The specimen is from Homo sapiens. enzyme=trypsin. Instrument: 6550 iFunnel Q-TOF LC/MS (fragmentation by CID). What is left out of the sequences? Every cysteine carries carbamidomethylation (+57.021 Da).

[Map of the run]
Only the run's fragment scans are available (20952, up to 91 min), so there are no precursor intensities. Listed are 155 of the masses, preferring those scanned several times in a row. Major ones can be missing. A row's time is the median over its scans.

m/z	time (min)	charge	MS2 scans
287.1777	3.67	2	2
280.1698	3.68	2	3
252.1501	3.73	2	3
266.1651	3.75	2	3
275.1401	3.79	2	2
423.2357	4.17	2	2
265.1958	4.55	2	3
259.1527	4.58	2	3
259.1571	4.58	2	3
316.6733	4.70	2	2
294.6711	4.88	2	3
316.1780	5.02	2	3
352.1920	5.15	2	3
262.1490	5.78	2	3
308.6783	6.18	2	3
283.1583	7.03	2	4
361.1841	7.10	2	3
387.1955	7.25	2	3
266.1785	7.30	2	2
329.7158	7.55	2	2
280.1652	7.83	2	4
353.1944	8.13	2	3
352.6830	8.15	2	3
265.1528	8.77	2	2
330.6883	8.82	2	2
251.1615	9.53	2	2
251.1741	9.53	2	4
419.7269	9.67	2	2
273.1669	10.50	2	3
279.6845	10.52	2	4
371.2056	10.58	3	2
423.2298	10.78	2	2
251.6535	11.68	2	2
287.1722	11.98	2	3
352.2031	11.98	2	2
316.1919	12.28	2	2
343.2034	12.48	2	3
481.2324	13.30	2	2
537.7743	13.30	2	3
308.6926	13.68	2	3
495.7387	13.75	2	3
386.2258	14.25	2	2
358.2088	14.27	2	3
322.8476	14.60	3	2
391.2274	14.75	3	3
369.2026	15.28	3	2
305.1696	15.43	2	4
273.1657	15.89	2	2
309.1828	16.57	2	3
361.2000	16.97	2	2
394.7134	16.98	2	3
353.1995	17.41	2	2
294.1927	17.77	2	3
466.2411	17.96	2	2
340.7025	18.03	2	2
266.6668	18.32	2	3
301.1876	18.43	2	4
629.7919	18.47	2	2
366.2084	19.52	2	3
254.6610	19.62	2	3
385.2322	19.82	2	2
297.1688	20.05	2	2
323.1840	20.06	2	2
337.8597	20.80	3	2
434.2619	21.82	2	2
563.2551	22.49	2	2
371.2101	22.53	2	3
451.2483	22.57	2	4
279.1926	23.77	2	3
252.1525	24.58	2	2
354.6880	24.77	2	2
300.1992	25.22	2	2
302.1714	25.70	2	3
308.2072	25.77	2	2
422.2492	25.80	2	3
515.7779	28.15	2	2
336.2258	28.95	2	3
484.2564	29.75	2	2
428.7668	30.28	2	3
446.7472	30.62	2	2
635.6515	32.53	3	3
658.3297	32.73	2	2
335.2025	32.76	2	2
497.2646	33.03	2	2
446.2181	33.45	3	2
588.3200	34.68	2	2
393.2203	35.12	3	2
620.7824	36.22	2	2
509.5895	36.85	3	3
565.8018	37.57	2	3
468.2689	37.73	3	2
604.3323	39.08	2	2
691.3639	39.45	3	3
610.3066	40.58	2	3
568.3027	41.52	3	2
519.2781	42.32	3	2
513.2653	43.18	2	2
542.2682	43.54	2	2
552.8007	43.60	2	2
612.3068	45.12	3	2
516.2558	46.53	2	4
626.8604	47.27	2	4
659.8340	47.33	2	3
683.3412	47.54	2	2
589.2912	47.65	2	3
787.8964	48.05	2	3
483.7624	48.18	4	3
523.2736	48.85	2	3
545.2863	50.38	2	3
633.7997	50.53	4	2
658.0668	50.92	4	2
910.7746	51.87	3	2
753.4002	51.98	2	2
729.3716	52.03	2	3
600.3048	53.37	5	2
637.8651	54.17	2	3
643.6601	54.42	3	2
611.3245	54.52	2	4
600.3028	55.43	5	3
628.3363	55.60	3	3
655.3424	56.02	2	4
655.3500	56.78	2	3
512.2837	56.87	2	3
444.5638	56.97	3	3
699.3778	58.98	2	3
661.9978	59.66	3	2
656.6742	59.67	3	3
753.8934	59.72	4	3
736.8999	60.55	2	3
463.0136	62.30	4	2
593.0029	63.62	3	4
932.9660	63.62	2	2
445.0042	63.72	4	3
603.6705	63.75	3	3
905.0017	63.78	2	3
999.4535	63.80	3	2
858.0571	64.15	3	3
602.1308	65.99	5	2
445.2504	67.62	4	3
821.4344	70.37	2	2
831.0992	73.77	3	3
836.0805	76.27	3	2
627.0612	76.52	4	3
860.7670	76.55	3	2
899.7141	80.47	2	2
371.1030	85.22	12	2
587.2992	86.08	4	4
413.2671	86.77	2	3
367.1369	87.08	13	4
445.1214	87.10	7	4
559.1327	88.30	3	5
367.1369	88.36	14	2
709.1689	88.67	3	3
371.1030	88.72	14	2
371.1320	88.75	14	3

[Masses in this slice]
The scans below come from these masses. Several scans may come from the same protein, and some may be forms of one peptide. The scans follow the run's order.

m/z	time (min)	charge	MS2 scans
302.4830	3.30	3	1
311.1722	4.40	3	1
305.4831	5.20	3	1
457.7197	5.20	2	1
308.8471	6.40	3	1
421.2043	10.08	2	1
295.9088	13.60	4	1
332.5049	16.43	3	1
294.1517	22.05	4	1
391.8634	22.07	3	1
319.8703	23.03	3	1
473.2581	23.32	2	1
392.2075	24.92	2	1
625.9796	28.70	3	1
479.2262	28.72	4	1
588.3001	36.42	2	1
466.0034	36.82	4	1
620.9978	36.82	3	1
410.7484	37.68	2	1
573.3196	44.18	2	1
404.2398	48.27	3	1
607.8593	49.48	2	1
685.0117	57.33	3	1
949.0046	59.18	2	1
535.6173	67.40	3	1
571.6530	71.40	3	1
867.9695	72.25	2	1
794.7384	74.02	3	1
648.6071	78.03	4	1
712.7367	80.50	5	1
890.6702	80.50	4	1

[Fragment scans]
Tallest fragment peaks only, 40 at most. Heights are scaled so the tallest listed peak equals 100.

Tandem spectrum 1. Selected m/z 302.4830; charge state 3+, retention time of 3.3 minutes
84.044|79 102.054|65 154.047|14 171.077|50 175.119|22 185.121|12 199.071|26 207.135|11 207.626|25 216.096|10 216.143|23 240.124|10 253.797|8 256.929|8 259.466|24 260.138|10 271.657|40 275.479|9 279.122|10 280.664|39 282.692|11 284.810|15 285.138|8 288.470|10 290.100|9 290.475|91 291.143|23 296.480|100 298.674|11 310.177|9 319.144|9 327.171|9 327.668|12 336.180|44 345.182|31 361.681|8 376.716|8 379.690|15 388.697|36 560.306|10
Peak annotations: -
Matches: unidentified

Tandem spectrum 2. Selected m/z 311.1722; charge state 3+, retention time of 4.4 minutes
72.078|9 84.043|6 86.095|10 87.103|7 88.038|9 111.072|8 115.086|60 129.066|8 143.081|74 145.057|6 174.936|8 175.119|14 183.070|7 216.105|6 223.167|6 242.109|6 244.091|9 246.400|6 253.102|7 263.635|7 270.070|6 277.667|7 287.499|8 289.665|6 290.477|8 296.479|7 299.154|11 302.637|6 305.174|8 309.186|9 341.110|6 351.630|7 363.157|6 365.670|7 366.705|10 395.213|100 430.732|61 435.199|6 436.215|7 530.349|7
Peak annotations: 395.213 = y7++, 143.081 = b2+, 430.732 = y8++, 115.086 = a2+, 175.119 = y1+, 86.095 = immonium L/I, 366.705 = y6++, 309.186 = y5++, 88.038 = immonium D, 244.091 = internal-AGD, 129.066 = internal-AG, 530.349 = y4+
Matches:
1. AAGDSNLKR	90%
Source protein: Aldehyde dehydrogenase X, mitochondrial (ALDH1B1, P30837)

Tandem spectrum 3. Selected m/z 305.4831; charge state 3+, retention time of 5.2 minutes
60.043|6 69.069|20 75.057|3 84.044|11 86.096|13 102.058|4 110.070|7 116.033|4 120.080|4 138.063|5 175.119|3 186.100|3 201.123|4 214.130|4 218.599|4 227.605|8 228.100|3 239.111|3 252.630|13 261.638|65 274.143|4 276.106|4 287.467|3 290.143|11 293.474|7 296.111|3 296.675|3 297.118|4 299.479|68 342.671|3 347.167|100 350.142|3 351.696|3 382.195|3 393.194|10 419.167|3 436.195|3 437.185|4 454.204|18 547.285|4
Peak annotations: 347.167 = y3+, 299.479 = prec-H2O+++, 86.096 = immonium L/I, 290.143 = y2+, 84.044 = immonium E-H2O, 393.194 = y7++, 110.070 = immonium H, 60.043 = immonium S, 214.130 = internal-GR, 547.285 = y5+, 201.123 = internal-SI, 116.033 = y1-H2O+, 274.143 = y5++, 382.195 = b7-H2O++, 239.111 = internal-TH, 350.142 = b3-H2O+, 228.100 = b4++, 342.671 = y6++
Matches:
1. ETHSIGRD	99%
Source protein: Ester hydrolase C11orf54 (C11orf54, Q9H0W9)

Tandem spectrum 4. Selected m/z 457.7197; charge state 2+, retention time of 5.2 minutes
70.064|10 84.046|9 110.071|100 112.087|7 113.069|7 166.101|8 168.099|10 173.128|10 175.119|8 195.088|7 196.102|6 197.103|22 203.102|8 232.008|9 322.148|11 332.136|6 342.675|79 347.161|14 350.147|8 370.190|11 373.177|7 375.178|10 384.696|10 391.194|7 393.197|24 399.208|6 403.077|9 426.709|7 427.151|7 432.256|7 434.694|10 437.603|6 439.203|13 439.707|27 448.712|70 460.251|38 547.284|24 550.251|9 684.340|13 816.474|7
Same neutral mass as scan 3, in a different charge state and at about the same time. Shared peaks include scan 3's y3+, y5+, y6++ and y7++.
Peak annotations: 110.071 = immonium H, 342.675 = y6++, 448.712 = prec-H2O++, 460.251 = y4+, 547.284 = y5+, 393.197 = y7++, 347.161 = y3+, 684.340 = y6+, 550.251 = b5-H2O+, 350.147 = b3-H2O+, 203.102 = a2+, 112.087 = immonium R-NH3, 391.194 = b7++
Matches:
1. ETHSIGRD	99%
Source protein: Ester hydrolase C11orf54 (C11orf54, Q9H0W9)

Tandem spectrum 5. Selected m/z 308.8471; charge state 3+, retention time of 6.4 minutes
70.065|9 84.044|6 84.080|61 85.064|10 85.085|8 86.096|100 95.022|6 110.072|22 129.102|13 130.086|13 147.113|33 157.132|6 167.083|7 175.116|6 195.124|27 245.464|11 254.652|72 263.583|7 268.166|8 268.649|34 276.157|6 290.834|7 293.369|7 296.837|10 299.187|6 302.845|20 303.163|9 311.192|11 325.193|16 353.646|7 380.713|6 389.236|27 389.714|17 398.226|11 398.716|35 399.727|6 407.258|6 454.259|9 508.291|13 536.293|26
Peak annotations: 86.096 = immonium L/I, 254.652 = y4-H2O++, 84.080 = immonium K-NH3, 268.649 = b4++, 147.113 = y1+, 389.236 = y3+, 195.124 = y3++, 536.293 = b4+, 110.072 = immonium H, 302.845 = prec-H2O+++, 389.714 = b6++, 325.193 = b5++, 508.291 = y4-H2O+, 130.086 = y1-NH3+, 129.102 = y1-H2O+, 85.085 = immonium K-NH3 isotope, 276.157 = y2+, 84.044 = immonium E-H2O, 380.713 = b6-H2O++
Matches:
1. IREHLEK	55%
2. none of these	45%

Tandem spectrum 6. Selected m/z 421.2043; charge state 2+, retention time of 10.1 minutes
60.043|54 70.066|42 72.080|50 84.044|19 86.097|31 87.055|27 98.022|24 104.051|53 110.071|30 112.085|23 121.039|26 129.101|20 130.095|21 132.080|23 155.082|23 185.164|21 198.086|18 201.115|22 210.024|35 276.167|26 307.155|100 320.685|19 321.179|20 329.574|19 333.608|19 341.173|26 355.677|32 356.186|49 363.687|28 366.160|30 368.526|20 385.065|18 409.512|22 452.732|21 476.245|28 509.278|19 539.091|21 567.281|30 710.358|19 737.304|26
Peak annotations: 307.155 = y5++, 104.051 = immonium M, 70.066 = immonium P, 355.677 = y6++, 110.071 = immonium H, 366.160 = b3+, 476.245 = y4+, 112.085 = immonium R-NH3, 710.358 = y6+, 84.044 = immonium E-H2O
Matches:
1. MPHTEAR	85%
2. none of these	15%
Source protein: Medium-chain acyl-CoA ligase ACSF2, mitochondrial (ACSF2, Q96CM8)

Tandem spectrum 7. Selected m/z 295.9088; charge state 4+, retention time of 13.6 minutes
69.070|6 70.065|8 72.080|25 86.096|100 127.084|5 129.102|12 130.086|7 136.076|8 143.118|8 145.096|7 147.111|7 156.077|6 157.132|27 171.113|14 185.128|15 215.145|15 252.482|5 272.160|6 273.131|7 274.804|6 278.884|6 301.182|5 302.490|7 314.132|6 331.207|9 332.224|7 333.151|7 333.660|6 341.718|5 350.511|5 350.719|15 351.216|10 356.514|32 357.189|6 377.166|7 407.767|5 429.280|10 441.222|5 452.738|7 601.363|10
Peak annotations: 86.096 = immonium L/I, 356.514 = y9+++, 129.102 = y1-H2O+, 70.065 = immonium P, 136.076 = immonium Y, 130.086 = y1-NH3+, 147.111 = y1+, 452.738 = y8++, 272.160 = y5++
Matches:
1. IYHSHIDAPK	90%
Source protein: Ceruloplasmin (CP, P00450)

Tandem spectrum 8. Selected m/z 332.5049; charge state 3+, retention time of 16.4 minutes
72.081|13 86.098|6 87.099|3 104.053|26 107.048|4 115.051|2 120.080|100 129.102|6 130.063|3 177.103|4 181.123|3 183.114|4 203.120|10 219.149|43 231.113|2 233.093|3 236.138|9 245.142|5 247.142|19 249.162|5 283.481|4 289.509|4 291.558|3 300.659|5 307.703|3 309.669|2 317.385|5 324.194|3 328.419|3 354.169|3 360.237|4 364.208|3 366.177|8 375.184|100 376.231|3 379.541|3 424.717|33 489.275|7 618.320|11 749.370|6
Peak annotations: 375.184 = y6++, 120.080 = immonium F, 219.149 = a2+, 424.717 = y7++, 104.053 = immonium M, 247.142 = b2+, 72.081 = immonium V, 618.320 = y5+, 236.138 = y4-H2O++, 366.177 = y6-H2O++, 489.275 = y4+, 129.102 = y1-H2O+, 749.370 = y6+, 245.142 = y4++, 300.659 = y5-H2O++, 360.237 = y3+, 283.481 = y7+++, 309.669 = y5++
Matches:
1. FVMEEGRK	99%
Source protein: Fructose-1,6-bisphosphatase 1 (FBP1, P09467)

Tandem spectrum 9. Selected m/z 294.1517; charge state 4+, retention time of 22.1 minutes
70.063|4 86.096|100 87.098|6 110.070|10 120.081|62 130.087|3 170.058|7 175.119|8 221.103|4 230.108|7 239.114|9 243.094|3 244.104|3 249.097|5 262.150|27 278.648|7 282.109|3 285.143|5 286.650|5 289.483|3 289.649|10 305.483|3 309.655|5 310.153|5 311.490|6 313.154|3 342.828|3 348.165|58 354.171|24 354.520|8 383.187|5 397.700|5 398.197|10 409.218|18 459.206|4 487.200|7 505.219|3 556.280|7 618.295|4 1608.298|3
Peak annotations: 86.096 = immonium L/I, 120.081 = immonium F, 262.150 = y2+, 354.171 = y8+++, 409.218 = y3+, 110.070 = immonium H, 289.649 = prec-H2O++++, 239.114 = internal-HT, 175.119 = y1+, 556.280 = y4+, 278.648 = y4++, 87.098 = immonium L/I isotope, 397.700 = y6++, 383.187 = b6++, 309.655 = b5++, 221.103 = internal-HT-H2O, 618.295 = b5+
Matches:
1. LEHTHFFSR	99%
Source protein: Ester hydrolase C11orf54 (C11orf54, Q9H0W9)

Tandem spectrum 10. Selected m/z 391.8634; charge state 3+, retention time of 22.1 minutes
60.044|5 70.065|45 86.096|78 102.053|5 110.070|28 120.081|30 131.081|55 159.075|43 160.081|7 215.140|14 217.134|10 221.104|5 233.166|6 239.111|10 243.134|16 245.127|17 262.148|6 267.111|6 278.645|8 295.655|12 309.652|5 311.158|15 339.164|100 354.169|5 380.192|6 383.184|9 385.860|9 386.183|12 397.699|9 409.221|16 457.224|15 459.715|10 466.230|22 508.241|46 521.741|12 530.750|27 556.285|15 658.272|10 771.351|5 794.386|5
The same neutral mass as scan 9, at another charge and at about the same time. Shared peaks include that scan's b5++, b6++, y2+, y3+, y4+, y4++, y6++ and y8+++.
Peak annotations: 86.096 = immonium L/I, 120.081 = immonium F, 110.070 = immonium H, 530.750 = y8++, 466.230 = y7++, 245.127 = y2-NH3+, 243.134 = b2+, 409.221 = y3+, 457.224 = y7-H2O++, 556.285 = y4+, 215.140 = a2+, 521.741 = y8-H2O++, 386.183 = prec-NH3+++, 239.111 = internal-HT, 383.184 = b6++, 385.860 = prec-H2O+++, 397.699 = y6++, 278.645 = y4++, 262.148 = y2+, 380.192 = b3+, 309.652 = b5++, 794.386 = y6+, 102.053 = immonium E, 221.104 = internal-HT-H2O, 354.169 = y8+++, 60.044 = immonium S
Matches:
1. LEHTHFFSR	99%
Source protein: Ester hydrolase C11orf54 (C11orf54, Q9H0W9)

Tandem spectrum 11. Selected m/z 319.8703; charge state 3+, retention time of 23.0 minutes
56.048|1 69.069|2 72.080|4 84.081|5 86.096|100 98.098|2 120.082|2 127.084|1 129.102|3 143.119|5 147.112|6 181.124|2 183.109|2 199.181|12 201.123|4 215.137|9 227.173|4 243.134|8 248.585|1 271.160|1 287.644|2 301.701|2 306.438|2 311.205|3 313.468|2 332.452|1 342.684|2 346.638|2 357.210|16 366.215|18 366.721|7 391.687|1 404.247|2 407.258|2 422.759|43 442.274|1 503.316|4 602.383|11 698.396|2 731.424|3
Peak annotations: 86.096 = immonium L/I, 422.759 = y7++, 366.215 = y6++, 357.210 = y6-H2O++, 199.181 = a2+, 602.383 = y5+, 215.137 = internal-LE-CO, 243.134 = internal-LE, 147.112 = y1+, 84.081 = immonium K-NH3, 503.316 = y4+, 227.173 = b2+, 72.080 = immonium V, 129.102 = y1-H2O+, 731.424 = y6+, 404.247 = y3+
Matches:
1. ILEVVK[Methyl]DK	75%
2. ILEVVKD[Methyl]K	15%
Source protein: Cytochrome c oxidase subunit 5A, mitochondrial (COX5A, P20674)

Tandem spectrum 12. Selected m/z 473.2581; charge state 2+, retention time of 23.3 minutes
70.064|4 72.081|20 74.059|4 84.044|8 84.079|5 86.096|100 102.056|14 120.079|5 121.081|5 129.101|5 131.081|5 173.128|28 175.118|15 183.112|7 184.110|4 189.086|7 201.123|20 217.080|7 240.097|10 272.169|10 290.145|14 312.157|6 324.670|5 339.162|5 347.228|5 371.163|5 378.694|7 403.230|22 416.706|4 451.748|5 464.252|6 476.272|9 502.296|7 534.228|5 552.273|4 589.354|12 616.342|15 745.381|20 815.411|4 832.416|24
Peak annotations: 86.096 = immonium L/I, 173.128 = a2+, 832.416 = y7+, 403.230 = y3+, 745.381 = y6+, 72.081 = immonium V, 201.123 = b2+, 616.342 = y5+, 175.118 = y1+, 102.056 = immonium E, 290.145 = y2+, 84.044 = immonium E-H2O, 183.112 = b2-H2O+, 189.086 = internal-SE-CO, 217.080 = internal-SE, 502.296 = y4+, 312.157 = b3-H2O+, 464.252 = prec-H2O++, 416.706 = y7++
Matches:
1. LSENVIDR	90%
Source protein: MICOS complex subunit MIC19 (CHCHD3, Q9NX63)

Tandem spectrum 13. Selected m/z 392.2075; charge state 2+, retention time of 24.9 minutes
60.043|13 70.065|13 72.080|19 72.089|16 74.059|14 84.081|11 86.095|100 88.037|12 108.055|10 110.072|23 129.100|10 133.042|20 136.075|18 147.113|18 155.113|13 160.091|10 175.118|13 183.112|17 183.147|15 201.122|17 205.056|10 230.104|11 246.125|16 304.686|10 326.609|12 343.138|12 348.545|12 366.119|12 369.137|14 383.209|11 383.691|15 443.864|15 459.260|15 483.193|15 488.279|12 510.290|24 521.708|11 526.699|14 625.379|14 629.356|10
Peak annotations: -
Matches: no confident match

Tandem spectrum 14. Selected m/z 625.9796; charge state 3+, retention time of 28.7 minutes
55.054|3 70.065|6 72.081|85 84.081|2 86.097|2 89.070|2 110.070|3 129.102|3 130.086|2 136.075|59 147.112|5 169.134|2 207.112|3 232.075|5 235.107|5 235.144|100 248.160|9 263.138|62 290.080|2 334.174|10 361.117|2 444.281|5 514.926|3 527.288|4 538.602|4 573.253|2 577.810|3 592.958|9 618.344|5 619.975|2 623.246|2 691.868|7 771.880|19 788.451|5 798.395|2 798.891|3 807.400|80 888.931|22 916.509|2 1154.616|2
Peak annotations: 235.144 = a2+, 72.081 = immonium V, 807.400 = y15++, 263.138 = b2+, 136.075 = immonium Y, 888.931 = y16++, 771.880 = y14++, 334.174 = b3+, 248.160 = y2+, 592.958 = y16+++, 691.868 = y13++, 70.065 = immonium P, 235.107 = internal-YA, 232.075 = internal-AC, 444.281 = y4+, 147.112 = y1+, 788.451 = y8+, 618.344 = y6+, 538.602 = y15+++, 527.288 = y10++, 577.810 = y11++, 207.112 = internal-YA-CO, 129.102 = y1-H2O+, 110.070 = immonium H, 514.926 = y14+++, 798.891 = y15-NH3++, 916.509 = y9+, 84.081 = immonium K-NH3, 361.117 = internal-ACE, 86.097 = immonium L/I, 573.253 = b10++, 1154.616 = y11+, 130.086 = y1-NH3+, 290.080 = internal-CE, 798.395 = y15-H2O++, 619.975 = prec-H2O+++, 623.246 = b5+
Matches:
1. VYACEVTHQGLSSPVTK	99%
Source protein: Immunoglobulin kappa light chain (P0DOX7) (or a close relative)

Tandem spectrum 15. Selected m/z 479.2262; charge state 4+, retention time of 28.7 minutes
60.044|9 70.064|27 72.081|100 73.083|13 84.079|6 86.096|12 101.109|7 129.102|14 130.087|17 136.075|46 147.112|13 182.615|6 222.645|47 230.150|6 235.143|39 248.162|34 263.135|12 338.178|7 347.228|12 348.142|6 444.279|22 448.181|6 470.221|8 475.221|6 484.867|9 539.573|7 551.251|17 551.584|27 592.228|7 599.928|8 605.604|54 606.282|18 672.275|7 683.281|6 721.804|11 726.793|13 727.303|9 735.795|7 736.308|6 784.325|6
Peak annotations: 72.081 = immonium V, 605.604 = y16+++, 222.645 = y4++, 136.075 = immonium Y, 235.143 = a2+, 248.162 = y2+, 70.064 = immonium P, 551.584 = y15+++ isotope, 444.279 = y4+, 130.087 = y1-NH3+, 551.251 = y15+++, 129.102 = y1-H2O+, 147.112 = y1+, 73.083 = immonium V isotope, 726.793 = b13-H2O++, 263.135 = b2+, 86.096 = immonium L/I, 347.228 = y3+, 60.044 = immonium S, 727.303 = b13-NH3++, 592.228 = b10++, 338.178 = internal-VTH, 735.795 = b13++, 784.325 = b14++, 683.281 = b12-H2O++, 84.079 = immonium K-NH3, 230.150 = y2-H2O+
Matches:
1. VYACEVTHQGLSSPVTK with a potassium ion in place of a proton (+37.956 Da); the site is not settled	40%
2. none of these	60%
Source protein: Immunoglobulin kappa light chain (P0DOX7) (or a close relative), if the peptide is right

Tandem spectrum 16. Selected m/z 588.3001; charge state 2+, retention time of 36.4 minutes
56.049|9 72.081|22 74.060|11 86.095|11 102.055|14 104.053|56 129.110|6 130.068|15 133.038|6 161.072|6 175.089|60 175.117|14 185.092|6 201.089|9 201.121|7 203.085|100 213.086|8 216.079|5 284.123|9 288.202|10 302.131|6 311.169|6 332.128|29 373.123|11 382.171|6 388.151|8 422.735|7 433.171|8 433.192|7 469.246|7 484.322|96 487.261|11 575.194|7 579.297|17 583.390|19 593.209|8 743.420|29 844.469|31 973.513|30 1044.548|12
Peak annotations: 203.085 = b2+, 484.322 = y4+, 175.089 = a2+, 104.053 = immonium M, 844.469 = y7+, 973.513 = y8+, 332.128 = b3+, 743.420 = y6+, 72.081 = immonium V, 583.390 = y5+, 579.297 = prec-H2O++, 102.055 = immonium E, 175.117 = y1+, 1044.548 = y9+, 74.060 = immonium T, 86.095 = immonium L/I, 487.261 = y8++, 288.202 = y2+, 201.089 = internal-AE, 284.123 = internal-AET-H2O, 433.171 = b4+, 593.209 = b5+, 575.194 = b5-H2O+, 422.735 = y7++, 302.131 = internal-AET
Matches:
1. MAETCVPVLR	99%
Source protein: Uromodulin (UMOD, P07911)

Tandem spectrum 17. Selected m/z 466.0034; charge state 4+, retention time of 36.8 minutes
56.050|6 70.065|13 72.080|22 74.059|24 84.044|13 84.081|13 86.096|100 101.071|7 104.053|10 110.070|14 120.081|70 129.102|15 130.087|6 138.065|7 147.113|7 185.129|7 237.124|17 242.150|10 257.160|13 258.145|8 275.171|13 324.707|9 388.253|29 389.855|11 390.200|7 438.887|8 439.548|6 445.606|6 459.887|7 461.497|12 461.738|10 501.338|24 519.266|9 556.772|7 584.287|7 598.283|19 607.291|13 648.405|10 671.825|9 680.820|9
Peak annotations: 86.096 = immonium L/I, 120.081 = immonium F, 388.253 = y3+, 74.059 = y1++, 501.338 = y4+, 598.283 = b12-H2O++, 129.102 = y1-H2O+, 110.070 = immonium H, 84.081 = immonium K-NH3, 84.044 = immonium Q-NH3, 607.291 = b12++, 257.160 = y2-H2O+, 70.065 = immonium P, 275.171 = y2+, 461.497 = prec-H2O++++, 648.405 = y5+, 461.738 = prec-NH3++++, 242.150 = internal-IQ, 104.053 = immonium M, 680.820 = b13++, 671.825 = b13-H2O++, 324.707 = y5++, 258.145 = y2-NH3+, 147.113 = y1+, 556.772 = b11++, 101.071 = immonium Q, 130.087 = y1-NH3+
Matches:
1. HYGNKPIGMGGTFIIQK	90%
Source protein: Ester hydrolase C11orf54 (C11orf54, Q9H0W9)

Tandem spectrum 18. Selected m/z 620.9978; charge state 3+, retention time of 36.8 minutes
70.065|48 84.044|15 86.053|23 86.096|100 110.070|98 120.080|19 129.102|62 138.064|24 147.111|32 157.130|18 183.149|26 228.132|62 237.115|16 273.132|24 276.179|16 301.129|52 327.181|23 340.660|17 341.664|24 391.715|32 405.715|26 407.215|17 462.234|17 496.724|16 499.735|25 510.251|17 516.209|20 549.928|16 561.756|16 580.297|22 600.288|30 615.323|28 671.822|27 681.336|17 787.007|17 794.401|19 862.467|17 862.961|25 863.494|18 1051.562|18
Peak annotations: 86.096 = immonium L/I, 110.070 = immonium H, 129.102 = y1-H2O+, 301.129 = b2+, 70.065 = immonium P, 147.111 = y1+, 600.288 = b5+, 615.323 = prec-NH3+++, 671.822 = b13-H2O++, 405.715 = b7++, 273.132 = a2+, 120.080 = immonium F, 1051.562 = y10+, 863.494 = y8+, 862.467 = y16++, 340.660 = b6-NH3++, 84.044 = immonium Q-NH3
Matches:
1. HYGNKPIGMGGTFIIQK	90%
Source protein: Ester hydrolase C11orf54 (C11orf54, Q9H0W9)

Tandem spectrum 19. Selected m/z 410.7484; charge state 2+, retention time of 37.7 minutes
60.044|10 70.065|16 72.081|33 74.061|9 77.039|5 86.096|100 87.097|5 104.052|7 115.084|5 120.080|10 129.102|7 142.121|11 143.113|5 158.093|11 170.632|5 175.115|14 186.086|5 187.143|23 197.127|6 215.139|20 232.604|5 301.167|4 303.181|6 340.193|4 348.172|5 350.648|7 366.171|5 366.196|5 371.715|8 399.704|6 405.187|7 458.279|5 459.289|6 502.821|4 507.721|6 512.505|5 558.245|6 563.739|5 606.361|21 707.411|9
Peak annotations: 86.096 = immonium L/I, 187.143 = a2+, 606.361 = y5+, 215.139 = b2+, 120.080 = immonium F, 707.411 = y6+, 74.061 = immonium T, 129.102 = y1-H2O+, 197.127 = b2-H2O+, 459.289 = y4+
Matches:
1. LTFAQLK	98%
Source protein: Medium-chain acyl-CoA ligase ACSF2, mitochondrial (ACSF2, Q96CM8)

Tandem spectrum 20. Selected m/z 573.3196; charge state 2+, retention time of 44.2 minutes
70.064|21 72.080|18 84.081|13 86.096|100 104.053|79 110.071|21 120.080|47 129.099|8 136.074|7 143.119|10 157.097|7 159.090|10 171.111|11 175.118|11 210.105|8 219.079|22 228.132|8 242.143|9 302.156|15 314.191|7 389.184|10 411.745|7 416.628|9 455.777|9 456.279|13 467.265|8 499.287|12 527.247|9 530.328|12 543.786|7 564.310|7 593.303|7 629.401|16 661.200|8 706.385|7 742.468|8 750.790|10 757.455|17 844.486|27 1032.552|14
Peak annotations: 86.096 = immonium L/I, 104.053 = immonium M, 844.486 = y8+, 219.079 = internal-MS, 72.080 = immonium V, 757.455 = y7+, 629.401 = y5+, 302.156 = b3+, 1032.552 = y10+, 530.328 = y4+, 175.118 = y1+, 171.111 = b2+, 143.119 = a2+, 389.184 = b4+, 228.132 = internal-GAV, 564.310 = prec-H2O++
Matches:
1. LGMSGAVLLER	99%
Source protein: Sarcosine dehydrogenase, mitochondrial (SARDH, Q9UL12)

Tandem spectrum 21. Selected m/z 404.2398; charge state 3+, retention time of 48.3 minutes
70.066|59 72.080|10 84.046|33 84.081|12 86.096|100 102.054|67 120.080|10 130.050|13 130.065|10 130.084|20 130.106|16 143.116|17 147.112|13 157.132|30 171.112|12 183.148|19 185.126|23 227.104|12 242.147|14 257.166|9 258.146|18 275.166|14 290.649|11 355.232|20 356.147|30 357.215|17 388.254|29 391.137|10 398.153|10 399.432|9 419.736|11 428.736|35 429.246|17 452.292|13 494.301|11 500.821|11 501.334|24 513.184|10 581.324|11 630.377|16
Peak annotations: 86.096 = immonium L/I, 102.054 = immonium E, 70.066 = immonium P, 428.736 = y7++, 157.132 = a2+, 388.254 = y3+, 501.334 = y4+, 185.126 = b2+, 130.084 = y1-NH3+, 355.232 = b4+, 258.146 = y2-NH3+, 143.116 = internal-IG-CO, 630.377 = y5+, 275.166 = y2+, 242.147 = b3+, 147.112 = y1+, 84.081 = immonium K-NH3, 171.112 = internal-IG, 419.736 = y7-H2O++, 581.324 = b6+
Matches:
1. AIGLPEELIQK	99%
Source protein: Fatty acid-binding protein, liver (FABP1, P07148)

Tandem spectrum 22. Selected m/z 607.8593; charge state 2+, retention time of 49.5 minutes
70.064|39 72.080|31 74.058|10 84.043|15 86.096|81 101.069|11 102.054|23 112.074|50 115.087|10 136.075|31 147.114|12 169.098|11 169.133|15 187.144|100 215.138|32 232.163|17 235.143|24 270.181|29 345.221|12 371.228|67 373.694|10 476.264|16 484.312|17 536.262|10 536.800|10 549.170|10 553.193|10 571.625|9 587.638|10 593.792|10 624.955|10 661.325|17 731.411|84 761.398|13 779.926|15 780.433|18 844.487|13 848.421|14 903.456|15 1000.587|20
Peak annotations: 731.411 = y6+, 86.096 = immonium L/I, 371.228 = b3+, 72.080 = immonium V, 102.054 = immonium E, 484.312 = b4+, 84.043 = immonium E-H2O, 844.487 = y7+, 147.114 = y1+
Matches:
1. KIELGWEVIK	90%
Source protein: Serine-protein kinase ATM (ATM, Q13315)

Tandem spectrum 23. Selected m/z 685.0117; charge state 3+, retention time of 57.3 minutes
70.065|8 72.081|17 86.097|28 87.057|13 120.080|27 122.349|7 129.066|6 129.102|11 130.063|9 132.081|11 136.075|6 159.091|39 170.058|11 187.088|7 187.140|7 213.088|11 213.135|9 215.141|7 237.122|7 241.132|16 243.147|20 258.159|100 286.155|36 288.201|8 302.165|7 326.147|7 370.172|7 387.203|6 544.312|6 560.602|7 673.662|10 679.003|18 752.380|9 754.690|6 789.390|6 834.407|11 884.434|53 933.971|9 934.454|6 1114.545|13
Peak annotations: 258.159 = a2+, 884.434 = y14++, 159.091 = immonium W, 286.155 = b2+, 86.097 = immonium L/I, 120.080 = immonium F, 243.147 = internal-NK, 679.003 = prec-H2O+++, 72.081 = immonium V, 87.057 = immonium N, 1114.545 = y9+, 213.088 = internal-PD, 752.380 = y12++, 933.971 = y15++, 70.065 = immonium P, 288.201 = y2+, 302.165 = y4++, 789.390 = y6+, 136.075 = immonium Y, 387.203 = b3+
Matches:
1. WVTYFNKPDIDAWELR	99%
Source protein: Cytochrome c oxidase subunit 5A, mitochondrial (COX5A, P20674)

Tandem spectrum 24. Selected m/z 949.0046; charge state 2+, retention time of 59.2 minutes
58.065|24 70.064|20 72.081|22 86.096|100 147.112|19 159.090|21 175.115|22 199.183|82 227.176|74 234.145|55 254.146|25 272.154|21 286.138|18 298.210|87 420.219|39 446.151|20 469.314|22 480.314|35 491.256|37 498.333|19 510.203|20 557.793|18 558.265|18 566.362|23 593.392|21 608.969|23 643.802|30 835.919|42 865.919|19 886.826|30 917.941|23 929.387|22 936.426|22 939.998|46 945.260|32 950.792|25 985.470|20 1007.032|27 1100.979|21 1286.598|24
Peak annotations: 86.096 = immonium L/I, 298.210 = b3+, 199.183 = a2+, 227.176 = b2+, 234.145 = y2+, 939.998 = prec-H2O++, 835.919 = y15++, 420.219 = y3+, 491.256 = y4+, 480.314 = b5-H2O+, 643.802 = y11++, 1286.598 = y11+, 72.081 = immonium V, 593.392 = b6-H2O+, 159.090 = immonium W, 985.470 = y8+, 147.112 = y1+, 498.333 = b5+
Matches:
1. LIALSIDSVEDHLAWSK	99%
Source protein: Peroxiredoxin-6 (PRDX6, P30041)

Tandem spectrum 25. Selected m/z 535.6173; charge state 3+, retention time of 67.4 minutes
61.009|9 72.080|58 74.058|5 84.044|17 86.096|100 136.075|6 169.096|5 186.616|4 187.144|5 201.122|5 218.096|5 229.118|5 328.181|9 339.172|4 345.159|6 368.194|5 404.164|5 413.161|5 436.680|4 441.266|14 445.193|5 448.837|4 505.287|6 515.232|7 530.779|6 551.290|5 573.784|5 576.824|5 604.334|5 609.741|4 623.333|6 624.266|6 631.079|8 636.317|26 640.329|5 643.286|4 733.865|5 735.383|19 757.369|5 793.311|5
Peak annotations: 86.096 = immonium L/I, 72.080 = immonium V, 636.317 = y5+, 735.383 = y6+, 441.266 = b4+, 328.181 = b3+, 505.287 = y4+, 345.159 = internal-VMN, 757.369 = b7+, 201.122 = a2+, 368.194 = y6++, 229.118 = b2+, 573.784 = y10-H2O++
Matches:
1. LDVLSNDLVMNMLK	99%
Source protein: Fructose-1,6-bisphosphatase 1 (FBP1, P09467)

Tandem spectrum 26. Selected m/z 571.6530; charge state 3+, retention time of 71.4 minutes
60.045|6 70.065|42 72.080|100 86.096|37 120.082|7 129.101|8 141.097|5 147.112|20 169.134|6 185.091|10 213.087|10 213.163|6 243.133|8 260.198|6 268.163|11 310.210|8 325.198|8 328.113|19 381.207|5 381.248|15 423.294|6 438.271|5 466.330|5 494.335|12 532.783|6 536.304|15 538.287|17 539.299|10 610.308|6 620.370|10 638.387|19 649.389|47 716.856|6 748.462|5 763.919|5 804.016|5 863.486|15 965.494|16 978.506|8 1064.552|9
Peak annotations: 72.080 = immonium V, 649.389 = y5+, 70.065 = immonium P, 86.096 = immonium L/I, 147.112 = y1+, 328.113 = internal-PDD, 638.387 = b7+, 538.287 = y9++, 965.494 = b10+, 536.304 = y4+, 381.248 = b4+, 863.486 = y7+, 494.335 = b5+, 268.163 = b3+, 185.091 = internal-SP, 620.370 = b7-H2O+, 213.087 = internal-PD, 1064.552 = b11+, 243.133 = internal-LE, 325.198 = y5++, 978.506 = y8+, 310.210 = internal-PVI, 129.101 = y1-H2O+, 120.082 = immonium F, 423.294 = internal-PVIL, 60.045 = immonium S, 260.198 = y2+, 610.308 = y11++, 763.919 = y14-H2O++, 748.462 = y6+
Matches:
1. APVILGSPDDVLEFLK	99%
Source protein: Fructose-1,6-bisphosphatase 1 (FBP1, P09467)

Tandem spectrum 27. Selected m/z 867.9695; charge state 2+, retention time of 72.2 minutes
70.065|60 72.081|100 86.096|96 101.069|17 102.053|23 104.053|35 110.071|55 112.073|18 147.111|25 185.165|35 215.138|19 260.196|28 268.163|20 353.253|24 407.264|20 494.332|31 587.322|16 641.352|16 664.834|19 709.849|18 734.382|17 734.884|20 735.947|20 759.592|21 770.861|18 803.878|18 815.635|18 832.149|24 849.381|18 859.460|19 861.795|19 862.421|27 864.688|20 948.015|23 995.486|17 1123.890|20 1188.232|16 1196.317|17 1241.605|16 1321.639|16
Peak annotations: -
Matches: unidentified

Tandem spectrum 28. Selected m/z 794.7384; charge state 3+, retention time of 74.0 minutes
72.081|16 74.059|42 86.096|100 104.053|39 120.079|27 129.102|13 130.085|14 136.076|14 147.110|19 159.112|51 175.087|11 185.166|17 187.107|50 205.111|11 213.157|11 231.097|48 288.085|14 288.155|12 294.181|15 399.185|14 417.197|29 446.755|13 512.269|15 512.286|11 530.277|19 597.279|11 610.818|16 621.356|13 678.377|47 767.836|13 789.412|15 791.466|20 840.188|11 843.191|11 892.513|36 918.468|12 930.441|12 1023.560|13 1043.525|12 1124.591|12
Peak annotations: 86.096 = immonium L/I, 159.112 = a2+, 187.107 = b2+, 231.097 = internal-TE, 678.377 = y6+, 74.059 = y1++, 104.053 = immonium M, 892.513 = y8+, 417.197 = b4+, 120.079 = immonium F, 791.466 = y7+, 530.277 = b5+, 185.166 = internal-IV-CO, 72.081 = immonium V, 610.818 = y11-H2O++, 512.269 = b5-H2O+, 294.181 = y2+, 130.085 = y1-NH3+, 399.185 = b4-H2O+, 129.102 = y1-H2O+, 621.356 = y5+, 1023.560 = y9+, 446.755 = y8++, 288.155 = b3+, 1043.525 = b10+, 918.468 = y17-NH3++, 930.441 = b9+, 1124.591 = y10+, 213.157 = internal-IV, 512.286 = y9++
Matches:
1. SVTELN[Deamidated]GDIITNTMTLGDIVFK	90%
Source protein: Fatty acid-binding protein, liver (FABP1, P07148) (or a close relative)

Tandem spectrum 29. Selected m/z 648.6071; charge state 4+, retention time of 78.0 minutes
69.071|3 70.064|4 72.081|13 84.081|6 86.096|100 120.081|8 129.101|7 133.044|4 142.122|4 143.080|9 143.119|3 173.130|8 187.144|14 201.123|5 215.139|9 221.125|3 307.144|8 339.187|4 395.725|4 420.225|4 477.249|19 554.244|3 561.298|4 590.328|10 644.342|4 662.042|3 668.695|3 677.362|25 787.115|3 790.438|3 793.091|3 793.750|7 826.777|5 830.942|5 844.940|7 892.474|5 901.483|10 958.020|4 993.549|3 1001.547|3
Peak annotations: 86.096 = immonium L/I, 677.362 = y6+, 477.249 = y4+, 187.144 = a2+, 72.081 = immonium V, 590.328 = y5+, 901.483 = b17++, 215.139 = b2+, 143.080 = internal-AA, 120.081 = immonium F, 307.144 = y2+, 844.940 = b16++, 129.101 = y1-H2O+, 84.081 = immonium K-NH3, 892.474 = b17-H2O++, 201.123 = internal-LS, 830.942 = y16++, 826.777 = y23+++, 644.342 = prec-NH3++++, 133.044 = immonium C(cam), 958.020 = b18++, 395.725 = y7++, 420.225 = y3+, 561.298 = b5+, 339.187 = y6++, 1001.547 = b19++, 793.091 = y22+++, 790.438 = y7+
Matches:
1. LTFAQLKEEVDKAASGLLSIGLCK	90%
Source protein: Medium-chain acyl-CoA ligase ACSF2, mitochondrial (ACSF2, Q96CM8)

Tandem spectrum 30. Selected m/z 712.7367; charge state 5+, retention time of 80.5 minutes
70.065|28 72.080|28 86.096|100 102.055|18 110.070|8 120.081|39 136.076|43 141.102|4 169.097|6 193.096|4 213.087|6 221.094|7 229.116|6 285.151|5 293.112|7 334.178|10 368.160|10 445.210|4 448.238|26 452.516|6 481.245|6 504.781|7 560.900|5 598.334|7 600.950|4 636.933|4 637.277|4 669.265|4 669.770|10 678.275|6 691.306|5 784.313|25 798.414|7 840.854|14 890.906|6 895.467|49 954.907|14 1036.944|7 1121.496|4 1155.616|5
Peak annotations: 86.096 = immonium L/I, 895.467 = y7+, 136.076 = immonium Y, 120.081 = immonium F, 70.065 = immonium P, 72.080 = immonium V, 448.238 = y7++, 784.313 = b14++, 102.055 = immonium E, 954.907 = b17++, 840.854 = b15++, 368.160 = internal-GYF, 334.178 = internal-YLG, 110.070 = immonium H, 798.414 = y6+, 221.094 = internal-GY, 293.112 = internal-EY, 504.781 = y8++, 598.334 = y4+, 678.275 = b12++, 229.116 = internal-DI, 481.245 = internal-LGYF, 213.087 = internal-PD, 169.097 = internal-PA, 452.516 = b12+++, 1155.616 = y9+, 560.900 = b15+++, 691.306 = b18+++, 141.102 = internal-PA-CO, 1121.496 = b20++, 636.933 = b17+++, 669.265 = b12-H2O++, 445.210 = internal-PAEF, 193.096 = internal-GY-CO
Matches:
1. HGEGGHYHYDTTPDIVEYLGYFLPAEFLYR	90%
Source protein: Ester hydrolase C11orf54 (C11orf54, Q9H0W9)

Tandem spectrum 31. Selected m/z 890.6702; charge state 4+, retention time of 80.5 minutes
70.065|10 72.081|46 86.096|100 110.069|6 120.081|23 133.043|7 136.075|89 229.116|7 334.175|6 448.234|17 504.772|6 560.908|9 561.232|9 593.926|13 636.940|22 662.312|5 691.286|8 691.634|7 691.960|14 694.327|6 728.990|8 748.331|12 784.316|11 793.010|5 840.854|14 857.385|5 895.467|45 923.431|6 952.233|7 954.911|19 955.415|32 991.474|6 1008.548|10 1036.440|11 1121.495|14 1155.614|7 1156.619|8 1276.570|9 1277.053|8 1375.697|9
Same neutral mass as scan 30, at another charge and at about the same time. The peaks in common include that scan's b15+++, b17++, b17+++, b20++, y7+, y7++, y8++ and y9+.
Peak annotations: 86.096 = immonium L/I, 136.075 = immonium Y, 72.081 = immonium V, 895.467 = y7+, 955.415 = b17++ isotope, 120.081 = immonium F, 636.940 = b17+++, 954.911 = b17++, 448.234 = y7++, 840.854 = b15++, 1121.495 = b20++, 593.926 = b16+++, 1036.440 = b18++, 784.316 = b14++, 1008.548 = y8+, 70.065 = immonium P, 1276.570 = b22++, 1375.697 = y11+, 560.908 = b15+++, 691.286 = b18+++, 728.990 = b19+++, 1156.619 = y9+ isotope, 1155.614 = y9+, 229.116 = internal-DI, 504.772 = y8++, 334.175 = internal-YLG, 110.069 = immonium H
Matches:
1. HGEGGHYHYDTTPDIVEYLGYFLPAEFLYR	90%
Source protein: Ester hydrolase C11orf54 (C11orf54, Q9H0W9)

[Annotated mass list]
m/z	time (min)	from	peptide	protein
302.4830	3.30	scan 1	unknown	-
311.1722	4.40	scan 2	AAGDSNLKR	ALDH1B1
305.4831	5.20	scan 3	ETHSIGRD	C11orf54
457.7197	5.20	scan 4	ETHSIGRD	C11orf54
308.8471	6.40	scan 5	IREHLEK (uncertain)	-
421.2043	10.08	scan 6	MPHTEAR	ACSF2
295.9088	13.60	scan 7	IYHSHIDAPK	CP
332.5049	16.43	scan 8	FVMEEGRK	FBP1
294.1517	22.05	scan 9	LEHTHFFSR	C11orf54
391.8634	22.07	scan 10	LEHTHFFSR	C11orf54
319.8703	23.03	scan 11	ILEVVK[Methyl]DK (site uncertain)	COX5A
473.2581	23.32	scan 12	LSENVIDR	CHCHD3
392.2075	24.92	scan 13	unknown	-
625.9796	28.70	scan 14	VYACEVTHQGLSSPVTK	Immunoglobulin kappa light chain (P0DOX7) (or a close relative)
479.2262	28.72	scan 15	VYACEVTHQGLSSPVTK with a potassium ion in place of a proton (+37.956 Da) (unlocalised) (only a guess)	Immunoglobulin kappa light chain (P0DOX7) (or a close relative), if the peptide is right
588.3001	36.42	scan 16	MAETCVPVLR	UMOD
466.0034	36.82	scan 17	HYGNKPIGMGGTFIIQK	C11orf54
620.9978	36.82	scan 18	HYGNKPIGMGGTFIIQK	C11orf54
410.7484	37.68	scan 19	LTFAQLK	ACSF2
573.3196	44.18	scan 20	LGMSGAVLLER	SARDH
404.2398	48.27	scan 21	AIGLPEELIQK	FABP1
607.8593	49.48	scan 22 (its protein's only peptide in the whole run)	KIELGWEVIK	ATM (rests on one peptide)
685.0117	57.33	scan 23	WVTYFNKPDIDAWELR	COX5A
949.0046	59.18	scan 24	LIALSIDSVEDHLAWSK	PRDX6
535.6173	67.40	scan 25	LDVLSNDLVMNMLK	FBP1
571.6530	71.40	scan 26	APVILGSPDDVLEFLK	FBP1
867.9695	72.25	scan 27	unknown	-
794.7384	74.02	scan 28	SVTELN[Deamidated]GDIITNTMTLGDIVFK	FABP1 (or a close relative)
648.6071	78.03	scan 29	LTFAQLKEEVDKAASGLLSIGLCK	ACSF2
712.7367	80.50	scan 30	HGEGGHYHYDTTPDIVEYLGYFLPAEFLYR	C11orf54
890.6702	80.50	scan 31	HGEGGHYHYDTTPDIVEYLGYFLPAEFLYR	C11orf54

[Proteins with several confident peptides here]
- Scans 3, 4, 9, 10, 17, 18, 30 and 31: 4 peptides of Ester hydrolase C11orf54 (C11orf54, Q9H0W9). These scans cover residues 195-211, 264-302 and 308-315 of its 315 residues.
- Scans 6, 19 and 29: 3 peptides of Medium-chain acyl-CoA ligase ACSF2, mitochondrial (ACSF2, Q96CM8). These scans cover residues 100-123 and 437-443 of its 615 residues.
- Scans 8, 25 and 26: 3 peptides of Fructose-1,6-bisphosphatase 1 (FBP1, P09467). These scans cover residues 17-24, 74-87 and 315-330 of its 338 residues.
- Scans 11 and 23: 2 peptides of Cytochrome c oxidase subunit 5A, mitochondrial (COX5A, P20674). These scans cover residues 56-71 and 108-115 of its 150 residues.
- Scans 21 and 28: 2 peptides of Fatty acid-binding protein, liver (FABP1, P07148). These scans cover residues 21-31 and 100-121 of its 127 residues. 1 of the peptides could also come from a close relative.